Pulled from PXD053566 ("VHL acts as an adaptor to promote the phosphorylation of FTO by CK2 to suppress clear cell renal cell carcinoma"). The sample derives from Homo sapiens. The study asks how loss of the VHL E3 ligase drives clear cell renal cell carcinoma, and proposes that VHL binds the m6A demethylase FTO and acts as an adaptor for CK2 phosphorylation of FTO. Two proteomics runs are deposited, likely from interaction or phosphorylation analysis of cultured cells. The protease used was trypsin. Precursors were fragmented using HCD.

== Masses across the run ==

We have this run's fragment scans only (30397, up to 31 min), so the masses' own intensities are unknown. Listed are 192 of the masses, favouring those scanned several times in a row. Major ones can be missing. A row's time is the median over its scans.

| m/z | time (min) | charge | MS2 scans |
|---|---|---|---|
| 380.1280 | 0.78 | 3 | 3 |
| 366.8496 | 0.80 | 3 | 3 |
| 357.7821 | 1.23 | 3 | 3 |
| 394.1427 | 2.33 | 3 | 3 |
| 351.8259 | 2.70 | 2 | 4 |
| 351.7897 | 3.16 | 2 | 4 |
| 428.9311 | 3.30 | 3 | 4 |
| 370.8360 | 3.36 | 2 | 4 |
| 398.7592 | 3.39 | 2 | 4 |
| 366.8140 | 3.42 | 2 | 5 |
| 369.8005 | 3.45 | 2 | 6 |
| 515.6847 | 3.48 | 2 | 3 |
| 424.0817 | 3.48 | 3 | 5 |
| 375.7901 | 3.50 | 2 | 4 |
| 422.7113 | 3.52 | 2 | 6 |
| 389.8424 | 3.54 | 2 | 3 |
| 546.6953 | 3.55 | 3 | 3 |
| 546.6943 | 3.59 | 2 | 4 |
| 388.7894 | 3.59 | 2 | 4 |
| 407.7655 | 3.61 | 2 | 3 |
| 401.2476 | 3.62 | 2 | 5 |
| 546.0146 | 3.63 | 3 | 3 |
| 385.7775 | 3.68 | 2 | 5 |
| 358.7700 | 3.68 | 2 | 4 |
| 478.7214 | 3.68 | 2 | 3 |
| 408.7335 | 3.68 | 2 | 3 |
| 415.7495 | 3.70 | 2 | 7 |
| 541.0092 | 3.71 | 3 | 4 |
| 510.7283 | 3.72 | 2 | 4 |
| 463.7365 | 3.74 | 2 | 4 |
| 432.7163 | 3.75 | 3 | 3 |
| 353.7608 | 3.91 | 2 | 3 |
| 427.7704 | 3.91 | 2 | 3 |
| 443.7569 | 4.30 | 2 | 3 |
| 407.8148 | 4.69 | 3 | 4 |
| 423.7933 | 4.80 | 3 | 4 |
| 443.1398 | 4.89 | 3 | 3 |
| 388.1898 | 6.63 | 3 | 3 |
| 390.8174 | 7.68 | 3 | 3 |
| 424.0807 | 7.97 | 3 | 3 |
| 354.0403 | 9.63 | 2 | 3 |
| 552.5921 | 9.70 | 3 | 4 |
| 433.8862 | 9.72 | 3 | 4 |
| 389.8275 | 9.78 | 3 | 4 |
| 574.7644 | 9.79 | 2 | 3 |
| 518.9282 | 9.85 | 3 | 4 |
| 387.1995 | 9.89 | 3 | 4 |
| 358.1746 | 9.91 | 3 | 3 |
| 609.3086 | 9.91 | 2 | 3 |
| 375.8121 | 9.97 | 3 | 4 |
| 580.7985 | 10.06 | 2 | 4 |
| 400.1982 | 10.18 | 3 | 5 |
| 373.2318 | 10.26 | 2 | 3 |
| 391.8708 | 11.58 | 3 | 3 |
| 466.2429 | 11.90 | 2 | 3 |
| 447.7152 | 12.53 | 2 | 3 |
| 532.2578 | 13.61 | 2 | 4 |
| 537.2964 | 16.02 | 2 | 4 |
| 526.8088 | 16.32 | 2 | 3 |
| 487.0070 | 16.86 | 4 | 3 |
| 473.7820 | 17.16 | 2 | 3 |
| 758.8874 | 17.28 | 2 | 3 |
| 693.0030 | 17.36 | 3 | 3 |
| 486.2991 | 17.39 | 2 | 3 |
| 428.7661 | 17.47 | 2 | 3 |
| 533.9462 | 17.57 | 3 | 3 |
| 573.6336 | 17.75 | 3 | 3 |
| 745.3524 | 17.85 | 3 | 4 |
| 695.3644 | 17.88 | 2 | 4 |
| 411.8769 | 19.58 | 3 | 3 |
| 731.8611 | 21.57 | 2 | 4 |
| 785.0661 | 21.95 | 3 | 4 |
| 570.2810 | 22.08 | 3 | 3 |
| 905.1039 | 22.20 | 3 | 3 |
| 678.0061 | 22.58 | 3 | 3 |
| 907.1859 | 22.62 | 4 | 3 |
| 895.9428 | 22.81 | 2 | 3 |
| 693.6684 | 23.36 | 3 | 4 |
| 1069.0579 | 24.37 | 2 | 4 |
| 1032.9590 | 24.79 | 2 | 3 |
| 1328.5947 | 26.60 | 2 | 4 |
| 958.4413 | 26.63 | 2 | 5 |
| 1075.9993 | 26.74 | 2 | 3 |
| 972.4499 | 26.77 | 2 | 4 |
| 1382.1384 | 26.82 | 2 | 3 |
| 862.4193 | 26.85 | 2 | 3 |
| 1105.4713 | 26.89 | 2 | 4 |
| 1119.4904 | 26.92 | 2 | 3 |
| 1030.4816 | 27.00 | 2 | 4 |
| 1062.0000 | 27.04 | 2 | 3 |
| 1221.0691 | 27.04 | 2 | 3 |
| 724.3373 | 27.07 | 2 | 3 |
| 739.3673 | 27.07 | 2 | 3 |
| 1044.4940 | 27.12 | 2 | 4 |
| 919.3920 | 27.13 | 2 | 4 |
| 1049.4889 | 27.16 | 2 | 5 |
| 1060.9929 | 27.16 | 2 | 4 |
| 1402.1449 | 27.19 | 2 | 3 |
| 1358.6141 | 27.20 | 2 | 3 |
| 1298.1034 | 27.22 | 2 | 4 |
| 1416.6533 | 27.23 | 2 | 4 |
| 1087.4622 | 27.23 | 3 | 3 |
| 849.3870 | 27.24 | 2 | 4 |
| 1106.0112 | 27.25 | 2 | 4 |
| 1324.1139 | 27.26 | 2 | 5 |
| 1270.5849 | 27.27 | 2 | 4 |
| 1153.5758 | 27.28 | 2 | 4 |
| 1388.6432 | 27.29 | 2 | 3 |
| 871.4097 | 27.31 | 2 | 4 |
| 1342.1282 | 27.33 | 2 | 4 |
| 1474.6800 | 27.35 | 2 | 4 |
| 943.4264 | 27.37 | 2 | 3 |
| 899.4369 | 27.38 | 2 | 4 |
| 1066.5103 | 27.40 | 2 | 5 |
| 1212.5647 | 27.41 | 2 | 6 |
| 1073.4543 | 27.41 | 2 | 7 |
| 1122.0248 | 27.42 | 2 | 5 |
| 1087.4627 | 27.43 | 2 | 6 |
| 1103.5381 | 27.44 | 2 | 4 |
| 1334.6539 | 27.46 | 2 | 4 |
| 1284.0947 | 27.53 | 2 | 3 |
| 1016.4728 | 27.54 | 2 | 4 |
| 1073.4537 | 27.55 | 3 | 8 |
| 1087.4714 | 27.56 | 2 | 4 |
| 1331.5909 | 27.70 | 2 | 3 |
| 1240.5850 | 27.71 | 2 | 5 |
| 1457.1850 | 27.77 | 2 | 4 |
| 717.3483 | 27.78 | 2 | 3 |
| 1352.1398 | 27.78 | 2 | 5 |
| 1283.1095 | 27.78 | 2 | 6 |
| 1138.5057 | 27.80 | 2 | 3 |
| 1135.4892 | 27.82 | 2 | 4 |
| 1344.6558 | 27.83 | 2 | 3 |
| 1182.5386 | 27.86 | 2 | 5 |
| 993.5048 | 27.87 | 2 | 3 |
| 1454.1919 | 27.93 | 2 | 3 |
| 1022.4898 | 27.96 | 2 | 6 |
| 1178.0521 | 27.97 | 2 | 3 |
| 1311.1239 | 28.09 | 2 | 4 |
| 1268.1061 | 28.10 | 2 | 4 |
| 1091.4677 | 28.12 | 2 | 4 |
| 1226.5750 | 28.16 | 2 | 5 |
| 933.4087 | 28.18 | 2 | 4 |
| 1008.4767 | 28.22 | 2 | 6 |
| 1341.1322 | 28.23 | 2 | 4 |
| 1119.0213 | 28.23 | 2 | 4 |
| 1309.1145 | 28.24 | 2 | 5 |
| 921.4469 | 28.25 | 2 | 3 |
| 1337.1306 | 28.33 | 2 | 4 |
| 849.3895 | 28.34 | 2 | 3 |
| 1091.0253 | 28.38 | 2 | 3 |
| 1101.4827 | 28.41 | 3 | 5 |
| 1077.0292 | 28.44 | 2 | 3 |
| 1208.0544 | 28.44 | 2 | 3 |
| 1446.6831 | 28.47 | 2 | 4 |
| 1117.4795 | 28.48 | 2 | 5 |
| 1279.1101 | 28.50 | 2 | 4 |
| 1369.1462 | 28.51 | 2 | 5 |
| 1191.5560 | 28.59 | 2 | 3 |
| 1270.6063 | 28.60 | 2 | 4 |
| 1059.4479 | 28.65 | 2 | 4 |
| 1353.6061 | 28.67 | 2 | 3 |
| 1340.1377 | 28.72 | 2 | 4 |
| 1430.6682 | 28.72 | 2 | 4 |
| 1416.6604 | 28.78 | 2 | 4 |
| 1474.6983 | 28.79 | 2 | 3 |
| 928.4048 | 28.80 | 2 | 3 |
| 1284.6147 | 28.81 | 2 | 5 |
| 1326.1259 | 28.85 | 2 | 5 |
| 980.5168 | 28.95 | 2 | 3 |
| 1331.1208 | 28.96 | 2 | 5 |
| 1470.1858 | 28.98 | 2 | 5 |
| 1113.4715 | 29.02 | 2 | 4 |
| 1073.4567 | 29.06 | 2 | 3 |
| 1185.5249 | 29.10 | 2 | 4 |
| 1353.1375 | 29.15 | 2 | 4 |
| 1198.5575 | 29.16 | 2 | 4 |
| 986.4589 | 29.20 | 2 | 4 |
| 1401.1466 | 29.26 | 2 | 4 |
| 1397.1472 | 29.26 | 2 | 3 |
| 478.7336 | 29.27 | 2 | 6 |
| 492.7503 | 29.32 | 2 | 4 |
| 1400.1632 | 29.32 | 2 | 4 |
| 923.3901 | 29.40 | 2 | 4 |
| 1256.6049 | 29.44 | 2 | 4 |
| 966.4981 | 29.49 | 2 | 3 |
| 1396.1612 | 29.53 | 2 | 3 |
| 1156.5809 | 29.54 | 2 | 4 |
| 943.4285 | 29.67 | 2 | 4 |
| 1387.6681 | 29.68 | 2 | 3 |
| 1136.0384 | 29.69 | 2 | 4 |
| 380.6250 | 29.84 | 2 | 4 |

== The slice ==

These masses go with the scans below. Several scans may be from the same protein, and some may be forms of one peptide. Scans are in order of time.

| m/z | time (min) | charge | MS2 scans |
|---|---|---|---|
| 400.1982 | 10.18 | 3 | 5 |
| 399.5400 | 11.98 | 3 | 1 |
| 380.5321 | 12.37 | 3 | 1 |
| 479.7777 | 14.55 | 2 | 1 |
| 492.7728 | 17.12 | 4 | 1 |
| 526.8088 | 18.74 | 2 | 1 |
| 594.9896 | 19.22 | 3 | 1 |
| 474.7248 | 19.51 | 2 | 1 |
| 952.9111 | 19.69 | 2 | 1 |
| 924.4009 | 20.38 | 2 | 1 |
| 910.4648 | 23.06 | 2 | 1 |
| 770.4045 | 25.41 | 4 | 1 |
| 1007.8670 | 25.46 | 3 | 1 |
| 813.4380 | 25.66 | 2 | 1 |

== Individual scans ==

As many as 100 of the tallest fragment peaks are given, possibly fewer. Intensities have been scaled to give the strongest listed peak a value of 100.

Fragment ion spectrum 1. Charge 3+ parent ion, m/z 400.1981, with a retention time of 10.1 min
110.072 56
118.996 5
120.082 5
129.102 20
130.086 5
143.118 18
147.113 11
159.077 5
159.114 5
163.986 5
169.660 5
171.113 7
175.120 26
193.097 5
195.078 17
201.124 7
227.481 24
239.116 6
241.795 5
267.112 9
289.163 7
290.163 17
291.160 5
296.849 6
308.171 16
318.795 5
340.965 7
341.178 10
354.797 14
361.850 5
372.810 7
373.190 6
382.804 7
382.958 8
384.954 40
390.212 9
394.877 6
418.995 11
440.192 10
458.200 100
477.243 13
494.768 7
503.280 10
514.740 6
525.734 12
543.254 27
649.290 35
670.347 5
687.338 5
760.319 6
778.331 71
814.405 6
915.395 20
Putative peptide: LGIHED[+57.0215]STNR
P(correct): 75%
From: Heat shock protein HSP 90-beta (HSP90AB1, P08238), if the peptide is right
Peak annotations:
- 110.072: Imm-H
- 143.118: a2+
- 171.113: b2+
- 175.120: y1+
- 239.116: int. HE-CO
- 267.112: int. HE
- 289.163: y2+
- 308.171: int. GIH
- 390.212: y3+
- 458.200: y7++
- 477.243: y4+
- 514.740: y8++
- 543.254: y9++
- 649.290: y5+
- 760.319: y6-H2O+
- 778.331: y6+
- 915.395: y7+

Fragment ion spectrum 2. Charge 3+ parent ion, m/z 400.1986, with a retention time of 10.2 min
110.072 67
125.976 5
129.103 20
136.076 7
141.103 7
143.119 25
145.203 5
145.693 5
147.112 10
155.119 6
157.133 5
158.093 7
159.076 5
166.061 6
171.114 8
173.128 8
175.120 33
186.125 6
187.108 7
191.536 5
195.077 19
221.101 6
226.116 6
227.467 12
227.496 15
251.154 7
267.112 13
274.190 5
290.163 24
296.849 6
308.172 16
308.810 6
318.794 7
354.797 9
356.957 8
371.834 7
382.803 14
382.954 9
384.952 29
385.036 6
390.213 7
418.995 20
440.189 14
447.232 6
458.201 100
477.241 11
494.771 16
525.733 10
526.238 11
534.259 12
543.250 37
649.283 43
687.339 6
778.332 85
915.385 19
Putative peptide: LGIHED[+57.0215]STNR
P(correct): 60%
From: Heat shock protein HSP 90-beta (HSP90AB1, P08238), if the peptide is right
Peak annotations:
- 110.072: Imm-H
- 143.119: a2+
- 158.093: y1-NH3+
- 171.114: b2+
- 175.120: y1+
- 308.172: int. GIH
- 390.213: y3+
- 458.201: y7++
- 477.241: y4+
- 543.250: y9++
- 649.283: y5+
- 778.332: y6+
- 915.385: y7+

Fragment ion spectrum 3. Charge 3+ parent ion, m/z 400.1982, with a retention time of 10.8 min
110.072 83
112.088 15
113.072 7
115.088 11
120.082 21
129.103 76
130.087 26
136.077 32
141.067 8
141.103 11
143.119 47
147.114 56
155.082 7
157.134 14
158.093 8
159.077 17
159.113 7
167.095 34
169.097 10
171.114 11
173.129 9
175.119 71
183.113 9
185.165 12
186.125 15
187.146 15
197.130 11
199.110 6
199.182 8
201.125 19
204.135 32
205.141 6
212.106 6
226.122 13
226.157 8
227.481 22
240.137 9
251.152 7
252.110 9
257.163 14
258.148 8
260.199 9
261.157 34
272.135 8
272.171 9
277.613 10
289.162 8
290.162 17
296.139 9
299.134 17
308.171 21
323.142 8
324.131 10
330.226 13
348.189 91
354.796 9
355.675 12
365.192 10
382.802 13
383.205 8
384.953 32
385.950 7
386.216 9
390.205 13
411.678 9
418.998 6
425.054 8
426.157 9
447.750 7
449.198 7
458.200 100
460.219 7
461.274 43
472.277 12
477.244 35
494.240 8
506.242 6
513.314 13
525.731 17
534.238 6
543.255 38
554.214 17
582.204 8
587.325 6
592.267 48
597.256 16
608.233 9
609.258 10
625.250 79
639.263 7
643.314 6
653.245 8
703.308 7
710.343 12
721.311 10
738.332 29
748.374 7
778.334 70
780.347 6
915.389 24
Putative peptide: LGIHE[+57.0215]DSTNR
P(correct): 40%
Could also be: LGIH[+57.0215]EDSTNR (30%)
From: Heat shock protein HSP 90-beta (HSP90AB1, P08238), if the peptide is right
Peak annotations (first sequence):
- 110.072: Imm-H
- 112.088: Imm-R-NH3
- 143.119: a2+
- 158.093: y1-NH3+
- 171.114: b2+
- 175.119: y1+
- 272.135: y2-NH3+
- 289.162: y2+
- 308.171: int. GIH
- 390.205: y3+
- 449.198: y7-H2O++
- 458.200: y7++
- 460.219: y4-NH3+
- 477.244: y4+
- 494.240: int. GIHE[+57.0215]
- 543.255: y9++
- 592.267: y5+
- 778.334: y6+
- 915.389: y7+

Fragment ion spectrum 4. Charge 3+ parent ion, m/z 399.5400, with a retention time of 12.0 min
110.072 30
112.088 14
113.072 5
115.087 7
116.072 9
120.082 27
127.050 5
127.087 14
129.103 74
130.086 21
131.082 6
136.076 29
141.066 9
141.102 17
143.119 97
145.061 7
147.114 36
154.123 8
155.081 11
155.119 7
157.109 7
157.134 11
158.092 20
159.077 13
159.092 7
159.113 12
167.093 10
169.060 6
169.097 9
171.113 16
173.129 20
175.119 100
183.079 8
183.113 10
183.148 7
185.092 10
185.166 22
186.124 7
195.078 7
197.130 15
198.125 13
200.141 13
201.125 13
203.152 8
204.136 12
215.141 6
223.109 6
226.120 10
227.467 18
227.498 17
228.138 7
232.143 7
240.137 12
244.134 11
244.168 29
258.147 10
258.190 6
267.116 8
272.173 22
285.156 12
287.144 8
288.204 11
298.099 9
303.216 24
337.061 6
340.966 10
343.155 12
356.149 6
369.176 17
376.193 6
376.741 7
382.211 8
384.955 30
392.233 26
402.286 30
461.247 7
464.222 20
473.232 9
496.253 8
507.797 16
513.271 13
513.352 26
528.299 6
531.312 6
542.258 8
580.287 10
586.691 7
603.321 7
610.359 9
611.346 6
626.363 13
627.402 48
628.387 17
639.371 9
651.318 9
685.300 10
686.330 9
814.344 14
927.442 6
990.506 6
Putative peptide: LGVIED[+57.0215]HSNR
P(correct): 35%
Could also be: LGVIEDH[+57.0215]SNR (35%)
From: Endoplasmin (HSP90B1, P14625) (or a close relative), if the peptide is right
Peak annotations (first sequence):
- 110.072: Imm-H
- 112.088: Imm-R-NH3
- 143.119: a2+
- 157.109: y1-H2O+
- 158.092: y1-NH3+
- 171.113: b2+
- 175.119: y1+
- 343.155: y5++
- 376.193: y3+
- 464.222: y7++
- 542.258: y9++
- 685.300: y5+
- 814.344: y6+
- 927.442: y7+

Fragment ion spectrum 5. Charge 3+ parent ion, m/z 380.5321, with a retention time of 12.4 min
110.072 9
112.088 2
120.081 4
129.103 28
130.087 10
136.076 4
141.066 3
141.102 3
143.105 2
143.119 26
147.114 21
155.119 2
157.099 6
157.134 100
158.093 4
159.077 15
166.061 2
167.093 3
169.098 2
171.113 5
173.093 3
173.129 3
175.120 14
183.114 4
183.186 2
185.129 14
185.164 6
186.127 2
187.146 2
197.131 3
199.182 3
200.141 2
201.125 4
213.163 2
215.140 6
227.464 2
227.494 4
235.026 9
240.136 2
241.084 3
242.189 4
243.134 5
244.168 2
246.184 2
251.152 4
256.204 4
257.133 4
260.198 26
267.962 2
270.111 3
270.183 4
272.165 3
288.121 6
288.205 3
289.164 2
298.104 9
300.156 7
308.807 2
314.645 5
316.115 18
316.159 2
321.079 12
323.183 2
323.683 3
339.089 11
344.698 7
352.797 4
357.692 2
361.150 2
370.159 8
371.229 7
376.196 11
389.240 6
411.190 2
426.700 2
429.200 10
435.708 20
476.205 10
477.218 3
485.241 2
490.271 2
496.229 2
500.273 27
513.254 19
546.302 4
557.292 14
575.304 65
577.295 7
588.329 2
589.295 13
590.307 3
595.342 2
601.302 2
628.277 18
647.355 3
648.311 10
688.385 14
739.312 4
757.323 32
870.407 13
Putative peptide: LGVIEDHSNR
P(correct): 99%
From: Endoplasmin (HSP90B1, P14625) (or a close relative)
Peak annotations:
- 110.072: Imm-H
- 112.088: Imm-R-NH3
- 143.119: a2+
- 158.093: y1-NH3+
- 171.113: b2+
- 175.120: y1+
- 242.189: a3+
- 257.133: y4++
- 270.183: b3+
- 289.164: y2+
- 314.645: y5++
- 370.159: y6-H2O++
- 376.196: y3+
- 426.700: y7-H2O++
- 435.708: y7++
- 485.241: y8++
- 496.229: y4-NH3+
- 513.254: y4+
- 628.277: y5+
- 739.312: y6-H2O+
- 757.323: y6+
- 870.407: y7+

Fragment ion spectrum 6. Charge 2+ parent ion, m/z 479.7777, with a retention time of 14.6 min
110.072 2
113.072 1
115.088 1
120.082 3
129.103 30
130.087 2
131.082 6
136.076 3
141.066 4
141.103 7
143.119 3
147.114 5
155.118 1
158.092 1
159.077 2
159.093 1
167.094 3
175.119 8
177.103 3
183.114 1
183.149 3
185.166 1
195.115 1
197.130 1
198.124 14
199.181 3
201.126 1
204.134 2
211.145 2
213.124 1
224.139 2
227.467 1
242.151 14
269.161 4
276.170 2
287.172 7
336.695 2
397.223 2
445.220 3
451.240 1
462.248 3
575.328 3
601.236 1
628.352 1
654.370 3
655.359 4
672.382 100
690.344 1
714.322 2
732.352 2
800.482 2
Putative peptide: [+57.0215]-TKPIWTR
P(correct): 85%
From: Heat shock protein HSP 90-beta (HSP90AB1, P08238) (or a close relative)
Peak annotations:
- 131.082: a1+
- 158.092: y1-NH3+
- 159.077: b1+
- 159.093: Imm-W
- 175.119: y1+
- 183.149: int. PI-CO
- 211.145: int. PI
- 269.161: b2-H2O+
- 276.170: y2+
- 287.172: b2+
- 336.695: y5++
- 397.223: int. PIW
- 445.220: y3-NH3+
- 462.248: y3+
- 575.328: y4+
- 654.370: y5-H2O+
- 655.359: y5-NH3+
- 672.382: y5+
- 800.482: y6+

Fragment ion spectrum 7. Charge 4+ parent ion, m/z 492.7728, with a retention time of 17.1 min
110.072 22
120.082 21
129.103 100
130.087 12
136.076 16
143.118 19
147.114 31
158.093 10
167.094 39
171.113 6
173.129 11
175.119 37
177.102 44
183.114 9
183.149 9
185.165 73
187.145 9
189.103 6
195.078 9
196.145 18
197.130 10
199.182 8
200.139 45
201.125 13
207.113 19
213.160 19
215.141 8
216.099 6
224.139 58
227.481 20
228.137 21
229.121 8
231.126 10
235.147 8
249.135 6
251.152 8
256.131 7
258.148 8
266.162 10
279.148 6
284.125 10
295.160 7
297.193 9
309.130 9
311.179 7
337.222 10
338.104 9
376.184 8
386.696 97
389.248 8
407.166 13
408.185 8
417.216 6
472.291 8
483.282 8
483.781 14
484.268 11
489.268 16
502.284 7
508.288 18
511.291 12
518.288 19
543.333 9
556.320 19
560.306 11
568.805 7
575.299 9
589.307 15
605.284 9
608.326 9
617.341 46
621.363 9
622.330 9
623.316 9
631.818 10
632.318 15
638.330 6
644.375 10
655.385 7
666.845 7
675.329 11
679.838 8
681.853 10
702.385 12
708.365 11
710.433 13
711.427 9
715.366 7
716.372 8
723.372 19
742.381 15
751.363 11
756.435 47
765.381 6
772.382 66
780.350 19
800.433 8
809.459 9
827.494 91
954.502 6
Putative peptide: KHLEINPDH[+57.0215]PIVETLR
P(correct): 80%
Could also be: KHLEINPD[+57.0215]HPIVETLR (10%)
From: Heat shock protein HSP 90-beta (HSP90AB1, P08238)
Peak annotations (first sequence):
- 110.072: Imm-H
- 158.093: y1-NH3+
- 175.119: y1+
- 249.135: b2-NH3+
- 266.162: b2+
- 389.248: y3+
- 484.268: b12+++
- 502.284: y8-H2O++
- 508.288: b4+
- 511.291: y8++
- 518.288: y4+
- 568.805: y9++
- 608.326: y10-H2O++
- 617.341: y10++
- 621.363: b5+
- 827.494: y7+

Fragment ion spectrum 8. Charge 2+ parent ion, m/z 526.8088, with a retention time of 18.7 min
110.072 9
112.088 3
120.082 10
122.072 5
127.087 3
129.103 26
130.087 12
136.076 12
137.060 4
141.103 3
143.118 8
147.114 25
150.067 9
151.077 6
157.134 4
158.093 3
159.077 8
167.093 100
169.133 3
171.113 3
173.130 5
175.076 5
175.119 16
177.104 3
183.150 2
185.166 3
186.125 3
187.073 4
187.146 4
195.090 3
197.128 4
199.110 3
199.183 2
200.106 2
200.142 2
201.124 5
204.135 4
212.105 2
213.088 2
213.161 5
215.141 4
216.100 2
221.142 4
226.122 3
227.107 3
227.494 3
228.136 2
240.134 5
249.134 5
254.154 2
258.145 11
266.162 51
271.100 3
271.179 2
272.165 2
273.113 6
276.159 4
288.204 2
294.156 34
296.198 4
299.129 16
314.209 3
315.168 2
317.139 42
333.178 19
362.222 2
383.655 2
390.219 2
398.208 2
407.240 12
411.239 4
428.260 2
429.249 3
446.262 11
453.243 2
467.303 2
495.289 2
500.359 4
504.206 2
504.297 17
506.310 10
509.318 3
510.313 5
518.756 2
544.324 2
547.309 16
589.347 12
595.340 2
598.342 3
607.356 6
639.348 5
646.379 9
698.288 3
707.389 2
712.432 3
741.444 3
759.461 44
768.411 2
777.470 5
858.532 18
Putative peptide: [+57.0215]-HVLVTLGEK
P(correct): 60%
Could also be: H[+57.0215]VLVTLGEK (30%)
From: Myosin light polypeptide 6 (MYL6, P60660)
Peak annotations (first sequence):
- 110.072: Imm-H
- 129.103: y1-H2O+
- 130.087: y1-NH3+
- 143.118: int. LG-CO
- 147.114: y1+
- 159.077: int. GE-CO
- 167.093: a1+
- 171.113: int. LG
- 173.130: int. VT-CO
- 185.166: int. VL-CO
- 187.073: int. GE
- 187.146: int. TL-CO
- 195.090: b1+
- 197.128: int. TL-H2O
- 201.124: int. VT
- 213.161: int. VL
- 215.141: int. TL
- 258.145: y2-H2O+
- 266.162: a2+
- 276.159: y2+
- 294.156: b2+
- 296.198: int. LVT-H2O
- 314.209: int. LVT
- 315.168: y3-H2O+
- 333.178: y3+
- 407.240: b3+
- 446.262: y4+
- 506.310: b4+
- 547.309: y5+
- 589.347: b5-H2O+
- 607.356: b5+
- 646.379: y6+
- 741.444: y7-H2O+
- 759.461: y7+
- 777.470: b7+
- 858.532: y8+

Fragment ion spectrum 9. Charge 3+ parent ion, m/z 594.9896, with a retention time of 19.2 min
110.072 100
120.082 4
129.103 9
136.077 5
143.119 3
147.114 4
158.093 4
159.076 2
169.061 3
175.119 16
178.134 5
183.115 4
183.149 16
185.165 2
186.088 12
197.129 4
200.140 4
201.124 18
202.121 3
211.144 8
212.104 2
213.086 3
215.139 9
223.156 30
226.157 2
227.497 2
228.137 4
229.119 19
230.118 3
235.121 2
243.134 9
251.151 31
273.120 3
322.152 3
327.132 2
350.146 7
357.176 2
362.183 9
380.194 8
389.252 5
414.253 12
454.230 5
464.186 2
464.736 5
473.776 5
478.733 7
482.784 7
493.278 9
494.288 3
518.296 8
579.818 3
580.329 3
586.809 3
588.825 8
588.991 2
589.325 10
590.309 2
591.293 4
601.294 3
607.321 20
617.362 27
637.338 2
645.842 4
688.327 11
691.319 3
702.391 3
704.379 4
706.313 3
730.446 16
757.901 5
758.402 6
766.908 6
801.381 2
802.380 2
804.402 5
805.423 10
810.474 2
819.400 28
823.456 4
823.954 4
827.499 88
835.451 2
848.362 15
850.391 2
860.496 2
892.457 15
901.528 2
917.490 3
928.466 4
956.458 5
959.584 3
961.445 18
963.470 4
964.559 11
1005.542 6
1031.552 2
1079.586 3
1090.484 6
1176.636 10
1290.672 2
Putative peptide: HLEINPDHPIVETLR
P(correct): 99%
From: Heat shock protein HSP 90-beta (HSP90AB1, P08238)
Peak annotations:
- 110.072: Imm-H
- 158.093: y1-NH3+
- 175.119: y1+
- 183.149: int. PI-CO
- 197.129: int. TL-H2O
- 200.140: int. IN-CO
- 201.124: int. VE-CO
- 211.144: int. PI
- 212.104: int. NP
- 213.086: int. PD
- 215.139: int. TL
- 223.156: a2+
- 228.137: int. IN
- 229.119: int. VE
- 235.121: int. HP
- 243.134: int. LE
- 251.151: b2+
- 327.132: int. NPD
- 350.146: int. PDH
- 357.176: int. EIN
- 362.183: b3-H2O+
- 380.194: b3+
- 389.252: y3+
- 414.253: y7++
- 454.230: int. EINP
- 464.186: int. NPDH
- 473.776: y8-H2O++
- 478.733: b8++
- 482.784: y8++
- 493.278: b4+
- 518.296: y4+
- 579.818: y10-H2O++
- 588.825: y10++
- 588.991: precursor-H2O+++
- 589.325: y10++ M+1
- 607.321: b5+
- 617.362: y5+
- 637.338: y11-NH3++
- 645.842: y11++
- 702.391: y12++
- 704.379: b6+
- 730.446: y6+
- 757.901: y13-H2O++
- 758.402: y13-NH3++
- 766.908: y13++
- 801.381: b7-H2O+
- 802.380: b7-NH3+
- 810.474: y7-NH3+
- 819.400: b7+
- 823.456: y14++
- 823.954: y14++ M+1
- 827.499: y7+
- 928.466: a8+
- 956.458: b8+
- 964.559: y8+
- 1079.586: y9+
- 1176.636: y10+
- 1290.672: y11+

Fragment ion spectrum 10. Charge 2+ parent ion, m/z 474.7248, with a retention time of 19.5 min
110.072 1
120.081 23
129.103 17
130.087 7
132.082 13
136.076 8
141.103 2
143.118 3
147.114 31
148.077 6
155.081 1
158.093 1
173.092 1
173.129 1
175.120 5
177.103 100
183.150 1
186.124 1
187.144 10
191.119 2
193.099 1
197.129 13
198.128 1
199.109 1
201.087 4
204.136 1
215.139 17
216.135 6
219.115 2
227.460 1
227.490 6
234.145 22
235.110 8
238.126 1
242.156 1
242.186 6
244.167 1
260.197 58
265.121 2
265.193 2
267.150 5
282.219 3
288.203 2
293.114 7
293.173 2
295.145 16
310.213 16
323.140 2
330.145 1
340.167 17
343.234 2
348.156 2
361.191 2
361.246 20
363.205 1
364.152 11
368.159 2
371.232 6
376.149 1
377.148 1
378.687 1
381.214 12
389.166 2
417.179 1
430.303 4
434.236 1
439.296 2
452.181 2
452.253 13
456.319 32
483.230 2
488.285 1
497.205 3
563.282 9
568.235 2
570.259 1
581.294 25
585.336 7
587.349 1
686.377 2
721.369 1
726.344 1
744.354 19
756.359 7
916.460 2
Putative peptide: [+57.0215]-FYEAFSK
P(correct): 90%
From: Heat shock protein HSP 90-beta (HSP90AB1, P08238)
Peak annotations:
- 120.081: Imm-F
- 129.103: y1-H2O+
- 130.087: y1-NH3+
- 136.076: Imm-Y
- 147.114: y1+
- 173.092: int. EA-CO
- 177.103: a1+
- 191.119: int. AF-CO
- 201.087: int. EA
- 216.135: y2-H2O+
- 219.115: int. AF
- 234.145: y2+
- 235.110: int. FS
- 265.121: int. YE-CO
- 293.114: int. YE
- 330.145: int. EAF-H2O
- 340.167: a2+
- 348.156: int. EAF
- 363.205: y3-H2O+
- 364.152: int. YEA
- 368.159: b2+
- 381.214: y3+
- 434.236: y4-H2O+
- 452.253: y4+
- 497.205: b3+
- 563.282: y5-H2O+
- 568.235: b4+
- 581.294: y5+
- 726.344: y6-H2O+
- 744.354: y6+

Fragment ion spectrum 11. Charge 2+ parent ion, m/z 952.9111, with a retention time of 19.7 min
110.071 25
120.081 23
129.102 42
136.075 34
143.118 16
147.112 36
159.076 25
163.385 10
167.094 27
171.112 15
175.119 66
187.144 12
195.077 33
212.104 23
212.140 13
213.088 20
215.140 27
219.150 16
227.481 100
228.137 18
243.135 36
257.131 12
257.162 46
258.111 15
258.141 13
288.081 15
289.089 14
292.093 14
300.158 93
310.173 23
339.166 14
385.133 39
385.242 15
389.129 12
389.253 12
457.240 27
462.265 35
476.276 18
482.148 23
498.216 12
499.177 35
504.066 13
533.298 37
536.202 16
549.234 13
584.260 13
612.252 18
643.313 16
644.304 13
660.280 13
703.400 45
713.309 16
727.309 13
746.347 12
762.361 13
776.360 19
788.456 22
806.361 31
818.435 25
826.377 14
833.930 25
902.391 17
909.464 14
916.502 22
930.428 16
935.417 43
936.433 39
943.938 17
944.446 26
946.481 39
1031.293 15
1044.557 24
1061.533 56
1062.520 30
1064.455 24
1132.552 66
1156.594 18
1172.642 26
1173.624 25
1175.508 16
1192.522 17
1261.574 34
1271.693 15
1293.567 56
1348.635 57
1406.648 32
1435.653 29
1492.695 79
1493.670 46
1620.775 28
Putative peptide: NPD[+57.0215]DITQEEYGEFYK
P(correct): 35%
Could also be: NPDD[+57.0215]ITQEEYGEFYK (35%)
From: Heat shock protein HSP 90-beta (HSP90AB1, P08238), if the peptide is right
Peak annotations (first sequence):
- 120.081: Imm-F
- 129.102: y1-H2O+
- 136.075: Imm-Y
- 147.112: y1+
- 195.077: b2-NH3+
- 212.104: b2+
- 310.173: y2+
- 385.133: int. PD[+57.0215]D
- 457.240: y3+
- 482.148: b4-NH3+
- 498.216: int. PD[+57.0215]DI
- 499.177: b4+
- 612.252: b5+
- 643.313: y5+
- 713.309: b6+
- 806.361: y6+
- 935.417: y7+
- 1064.455: y8+
- 1175.508: y9-NH3+
- 1192.522: y9+
- 1293.567: y10+
- 1406.648: y11+

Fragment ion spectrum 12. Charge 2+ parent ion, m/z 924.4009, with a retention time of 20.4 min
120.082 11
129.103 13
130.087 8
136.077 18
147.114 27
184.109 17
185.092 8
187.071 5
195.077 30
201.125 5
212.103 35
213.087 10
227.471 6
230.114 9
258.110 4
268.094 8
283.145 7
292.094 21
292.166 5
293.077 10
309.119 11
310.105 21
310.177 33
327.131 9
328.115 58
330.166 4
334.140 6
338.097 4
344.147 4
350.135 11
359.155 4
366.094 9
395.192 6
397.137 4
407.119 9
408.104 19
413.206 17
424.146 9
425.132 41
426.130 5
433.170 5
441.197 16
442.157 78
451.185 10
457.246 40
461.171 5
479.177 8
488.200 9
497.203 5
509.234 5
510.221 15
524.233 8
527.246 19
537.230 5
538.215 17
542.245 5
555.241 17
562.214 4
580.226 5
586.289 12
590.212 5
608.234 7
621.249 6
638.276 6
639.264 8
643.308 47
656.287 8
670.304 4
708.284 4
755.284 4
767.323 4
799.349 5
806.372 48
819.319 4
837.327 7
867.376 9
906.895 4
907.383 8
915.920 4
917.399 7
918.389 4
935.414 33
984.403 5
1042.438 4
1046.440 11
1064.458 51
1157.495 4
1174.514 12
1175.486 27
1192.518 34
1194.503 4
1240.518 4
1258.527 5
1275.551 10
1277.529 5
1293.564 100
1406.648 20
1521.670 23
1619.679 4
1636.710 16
Putative peptide: NPDDITQEEYGEFYK
P(correct): 99%
From: Heat shock protein HSP 90-beta (HSP90AB1, P08238)
Peak annotations:
- 120.082: Imm-F
- 129.103: y1-H2O+
- 130.087: y1-NH3+
- 136.077: Imm-Y
- 147.114: y1+
- 184.109: a2+
- 185.092: int. PD-CO
- 187.071: int. GE
- 195.077: b2-NH3+
- 212.103: b2+
- 213.087: int. PD
- 230.114: int. TQ
- 258.110: int. QE
- 292.166: y2-H2O+
- 309.119: b3-H2O+
- 310.105: b3-NH3+
- 310.177: y2+
- 327.131: b3+
- 328.115: int. PDD
- 330.166: int. DIT
- 334.140: int. GEF
- 344.147: int. DDI
- 350.135: int. EYG
- 359.155: int. TQE
- 424.146: b4-H2O+
- 425.132: b4-NH3+
- 441.197: int. PDDI
- 442.157: b4+
- 457.246: y3+
- 479.177: int. EEYG
- 488.200: int. TQEE
- 497.203: int. YGEF
- 527.246: a5+
- 537.230: b5-H2O+
- 538.215: b5-NH3+
- 542.245: int. PDDIT
- 555.241: b5+
- 586.289: y4+
- 638.276: b6-H2O+
- 639.264: b6-NH3+
- 643.308: y5+
- 656.287: b6+
- 670.304: int. PDDITQ
- 767.323: b7-NH3+
- 806.372: y6+
- 867.376: y14++
- 917.399: y7-H2O+
- 918.389: y7-NH3+
- 935.414: y7+
- 1042.438: b9+
- 1046.440: y8-H2O+
- 1064.458: y8+
- 1174.514: y9-H2O+
- 1175.486: y9-NH3+
- 1192.518: y9+
- 1275.551: y10-H2O+
- 1293.564: y10+
- 1406.648: y11+
- 1521.670: y12+
- 1619.679: y13-NH3+
- 1636.710: y13+

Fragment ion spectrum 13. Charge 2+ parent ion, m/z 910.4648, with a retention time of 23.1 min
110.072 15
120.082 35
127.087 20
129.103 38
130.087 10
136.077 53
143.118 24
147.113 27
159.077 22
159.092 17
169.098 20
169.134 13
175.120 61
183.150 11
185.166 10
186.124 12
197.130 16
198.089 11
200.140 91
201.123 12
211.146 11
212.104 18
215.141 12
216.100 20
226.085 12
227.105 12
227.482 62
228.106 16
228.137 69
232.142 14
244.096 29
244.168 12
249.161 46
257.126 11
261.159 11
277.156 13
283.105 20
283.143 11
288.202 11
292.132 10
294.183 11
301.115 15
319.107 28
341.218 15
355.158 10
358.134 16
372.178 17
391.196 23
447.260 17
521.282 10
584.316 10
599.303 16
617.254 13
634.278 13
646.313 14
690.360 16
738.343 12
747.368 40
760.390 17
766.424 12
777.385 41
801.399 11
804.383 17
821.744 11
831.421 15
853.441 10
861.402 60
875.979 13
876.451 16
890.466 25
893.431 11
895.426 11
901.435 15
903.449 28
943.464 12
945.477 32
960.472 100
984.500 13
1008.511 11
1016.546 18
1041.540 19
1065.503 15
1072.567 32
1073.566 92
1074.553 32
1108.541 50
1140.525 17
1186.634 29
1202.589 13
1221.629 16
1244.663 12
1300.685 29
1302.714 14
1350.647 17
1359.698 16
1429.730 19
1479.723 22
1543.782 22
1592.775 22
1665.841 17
Putative peptide: YINENLIVNTD[+57.0215]ELGR
P(correct): 45%
Could also be: YINENLIVNTDE[+57.0215]LGR (25%)
From: T-complex protein 1 subunit alpha (TCP1, P17987), if the peptide is right
Peak annotations (first sequence):
- 136.077: Imm-Y
- 175.120: y1+
- 232.142: y2+
- 249.161: a2+
- 277.156: b2+
- 341.218: int. NLI
- 358.134: int. NEN
- 391.196: b3+
- 617.254: b5-NH3+
- 634.278: b5+
- 646.313: y5+
- 747.368: b6+
- 861.402: y7+
- 943.464: y8-NH3+
- 960.472: y8+
- 1073.566: b9+
- 1186.634: y10+
- 1300.685: y11+
- 1429.730: y12+
- 1543.782: y13+

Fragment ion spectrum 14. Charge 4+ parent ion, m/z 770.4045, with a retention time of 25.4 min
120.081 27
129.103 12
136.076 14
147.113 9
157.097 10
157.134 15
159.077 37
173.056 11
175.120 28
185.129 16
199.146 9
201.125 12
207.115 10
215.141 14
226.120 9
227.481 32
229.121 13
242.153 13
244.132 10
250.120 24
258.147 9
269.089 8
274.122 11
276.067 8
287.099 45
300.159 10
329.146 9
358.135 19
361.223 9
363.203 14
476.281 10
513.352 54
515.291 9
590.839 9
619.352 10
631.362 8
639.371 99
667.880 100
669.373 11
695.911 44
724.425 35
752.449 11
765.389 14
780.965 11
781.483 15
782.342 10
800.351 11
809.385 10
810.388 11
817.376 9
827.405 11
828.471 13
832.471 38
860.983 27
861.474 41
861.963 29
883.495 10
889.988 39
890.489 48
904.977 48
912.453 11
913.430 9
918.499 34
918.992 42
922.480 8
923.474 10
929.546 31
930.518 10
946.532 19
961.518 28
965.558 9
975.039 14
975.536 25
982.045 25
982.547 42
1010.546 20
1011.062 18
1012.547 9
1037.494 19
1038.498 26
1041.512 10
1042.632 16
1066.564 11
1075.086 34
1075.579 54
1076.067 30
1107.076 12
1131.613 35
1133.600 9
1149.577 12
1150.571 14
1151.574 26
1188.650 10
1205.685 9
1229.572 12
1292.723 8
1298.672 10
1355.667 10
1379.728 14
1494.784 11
Putative peptide: DGNASGTTLLEALDC[+57.0215]ILPPTRPTD[+57.0215]KPLR
P(correct): 50%
Could also be: DGNASGTTLLE[+57.0215]ALDC[+57.0215]ILPPTRPTDKPLR (15%)
From: Elongation factor 1-alpha 1 (EEF1A1, P68104) (or a close relative), if the peptide is right
Peak annotations (first sequence):
- 173.056: b2+
- 175.120: y1+
- 269.089: b3-H2O+
- 287.099: b3+
- 300.159: int. ALD
- 358.135: b4+
- 513.352: y4+
- 619.352: y10++
- 667.880: y11++
- 724.425: y12++
- 780.965: y13++
- 800.351: b9-NH3+
- 817.376: b9+
- 860.983: y14++
- 883.495: y7+
- 912.453: b10-H2O+
- 913.430: b10-NH3+
- 918.499: y15++
- 975.039: y16++
- 975.536: y16++ M+1
- 1010.546: y17++
- 1066.564: y18-NH3++
- 1075.086: y18++
- 1075.579: y18++ M+1
- 1131.613: y19++

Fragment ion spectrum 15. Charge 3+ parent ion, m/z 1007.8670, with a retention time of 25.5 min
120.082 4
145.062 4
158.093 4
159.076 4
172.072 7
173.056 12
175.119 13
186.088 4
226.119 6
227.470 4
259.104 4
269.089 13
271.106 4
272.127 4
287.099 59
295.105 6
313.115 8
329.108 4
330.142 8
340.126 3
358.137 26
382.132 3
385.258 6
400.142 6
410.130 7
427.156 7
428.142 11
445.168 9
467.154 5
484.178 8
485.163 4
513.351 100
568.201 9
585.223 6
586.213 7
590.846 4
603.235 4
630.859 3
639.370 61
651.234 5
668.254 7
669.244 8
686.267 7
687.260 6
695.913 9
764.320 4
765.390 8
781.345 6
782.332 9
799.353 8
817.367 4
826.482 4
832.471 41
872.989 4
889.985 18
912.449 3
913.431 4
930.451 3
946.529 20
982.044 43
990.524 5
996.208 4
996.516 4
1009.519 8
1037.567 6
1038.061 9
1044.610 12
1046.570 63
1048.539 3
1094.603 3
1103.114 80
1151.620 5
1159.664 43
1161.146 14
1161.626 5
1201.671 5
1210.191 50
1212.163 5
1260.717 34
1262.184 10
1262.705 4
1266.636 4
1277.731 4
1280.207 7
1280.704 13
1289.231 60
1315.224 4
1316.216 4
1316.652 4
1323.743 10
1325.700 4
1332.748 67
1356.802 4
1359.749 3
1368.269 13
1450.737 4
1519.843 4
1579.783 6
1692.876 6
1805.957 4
Putative peptide: DGNASGTTLLEALDC[+57.0215]ILPPTRPTDKPLR
P(correct): 99%
From: Elongation factor 1-alpha 1 (EEF1A1, P68104) (or a close relative)
Peak annotations:
- 145.062: a2+
- 158.093: y1-NH3+
- 159.076: int. AS
- 172.072: int. GN
- 173.056: b2+
- 175.119: y1+
- 186.088: int. NA
- 259.104: a3+
- 269.089: b3-H2O+
- 287.099: b3+
- 330.142: a4+
- 340.126: b4-H2O+
- 358.137: b4+
- 385.258: y3+
- 427.156: b5-H2O+
- 428.142: b5-NH3+
- 445.168: b5+
- 484.178: b6-H2O+
- 485.163: b6-NH3+
- 513.351: y4+
- 585.223: b7-H2O+
- 586.213: b7-NH3+
- 590.846: y10++
- 603.235: b7+
- 630.859: y11-NH3++
- 639.370: y11++
- 686.267: b8-H2O+
- 687.260: b8-NH3+
- 695.913: y12++
- 799.353: b9-H2O+
- 817.367: b9+
- 826.482: y7+
- 832.471: y14++
- 889.985: y15++
- 912.449: b10-H2O+
- 913.431: b10-NH3+
- 930.451: b10+
- 946.529: y16++
- 982.044: y17++
- 1037.567: y18-H2O++
- 1038.061: y18-NH3++
- 1046.570: y18++
- 1094.603: y19-NH3++
- 1103.114: y19++
- 1159.664: y20++
- 1201.671: y21-NH3++
- 1210.191: y21++
- 1260.717: y22++
- 1277.731: y11+
- 1280.207: y23-H2O++
- 1280.704: y23-NH3++
- 1359.749: y25-NH3++

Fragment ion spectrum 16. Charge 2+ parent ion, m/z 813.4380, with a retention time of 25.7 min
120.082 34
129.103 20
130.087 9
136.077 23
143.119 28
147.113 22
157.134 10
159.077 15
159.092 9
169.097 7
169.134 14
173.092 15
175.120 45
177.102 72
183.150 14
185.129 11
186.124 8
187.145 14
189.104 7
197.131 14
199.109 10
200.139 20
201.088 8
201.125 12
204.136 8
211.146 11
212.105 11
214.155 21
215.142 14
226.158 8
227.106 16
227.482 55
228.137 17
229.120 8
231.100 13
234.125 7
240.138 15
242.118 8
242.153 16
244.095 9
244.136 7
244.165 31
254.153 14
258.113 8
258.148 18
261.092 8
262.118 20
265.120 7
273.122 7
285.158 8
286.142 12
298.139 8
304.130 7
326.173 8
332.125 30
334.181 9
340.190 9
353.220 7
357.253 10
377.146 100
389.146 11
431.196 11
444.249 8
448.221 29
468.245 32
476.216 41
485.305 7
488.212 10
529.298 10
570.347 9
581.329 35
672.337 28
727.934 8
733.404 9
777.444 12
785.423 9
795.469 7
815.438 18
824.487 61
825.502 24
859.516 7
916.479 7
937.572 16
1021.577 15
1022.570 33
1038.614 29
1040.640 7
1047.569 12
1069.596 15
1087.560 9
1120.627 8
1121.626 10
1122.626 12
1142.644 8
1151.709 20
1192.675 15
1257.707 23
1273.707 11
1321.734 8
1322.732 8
Putative peptide: unknown

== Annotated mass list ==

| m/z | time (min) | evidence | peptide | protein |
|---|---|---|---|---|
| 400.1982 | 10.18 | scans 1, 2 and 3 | LGIHED[+57.0215]STNR (uncertain) | HSP90AB1, if the peptide is right |
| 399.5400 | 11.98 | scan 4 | LGVIED[+57.0215]HSNR (only a guess) | HSP90B1 (or a close relative), if the peptide is right |
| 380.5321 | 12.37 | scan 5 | LGVIEDHSNR | HSP90B1 (or a close relative) |
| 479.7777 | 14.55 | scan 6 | [+57.0215]-TKPIWTR | HSP90AB1 (or a close relative) |
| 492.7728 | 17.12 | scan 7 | KHLEINPDH[+57.0215]PIVETLR (site uncertain) | HSP90AB1 |
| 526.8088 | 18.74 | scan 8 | [+57.0215]-HVLVTLGEK (site uncertain) | MYL6 |
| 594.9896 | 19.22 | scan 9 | HLEINPDHPIVETLR | HSP90AB1 |
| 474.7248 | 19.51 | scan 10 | [+57.0215]-FYEAFSK | HSP90AB1 |
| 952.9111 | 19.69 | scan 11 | NPD[+57.0215]DITQEEYGEFYK (only a guess) | HSP90AB1, if the peptide is right |
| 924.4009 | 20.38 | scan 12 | NPDDITQEEYGEFYK | HSP90AB1 |
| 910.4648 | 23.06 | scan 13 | YINENLIVNTD[+57.0215]ELGR (only a guess) | TCP1, if the peptide is right |
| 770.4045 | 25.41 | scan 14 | DGNASGTTLLEALDC[+57.0215]ILPPTRPTD[+57.0215]KPLR (uncertain) | EEF1A1 (or a close relative), if the peptide is right |
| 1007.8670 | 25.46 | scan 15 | DGNASGTTLLEALDC[+57.0215]ILPPTRPTDKPLR | EEF1A1 (or a close relative) |
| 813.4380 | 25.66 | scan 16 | unassigned | - |

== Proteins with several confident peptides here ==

- Scans 6, 7, 9, 10 and 12: 5 peptides of Heat shock protein HSP 90-beta (HSP90AB1, P08238). These scans cover residues 285-306, 429-435 and 624-639 of its 724 residues. 1 of the peptides could also come from a close relative. Scans 1, 2, 3 and 11 may belong here too.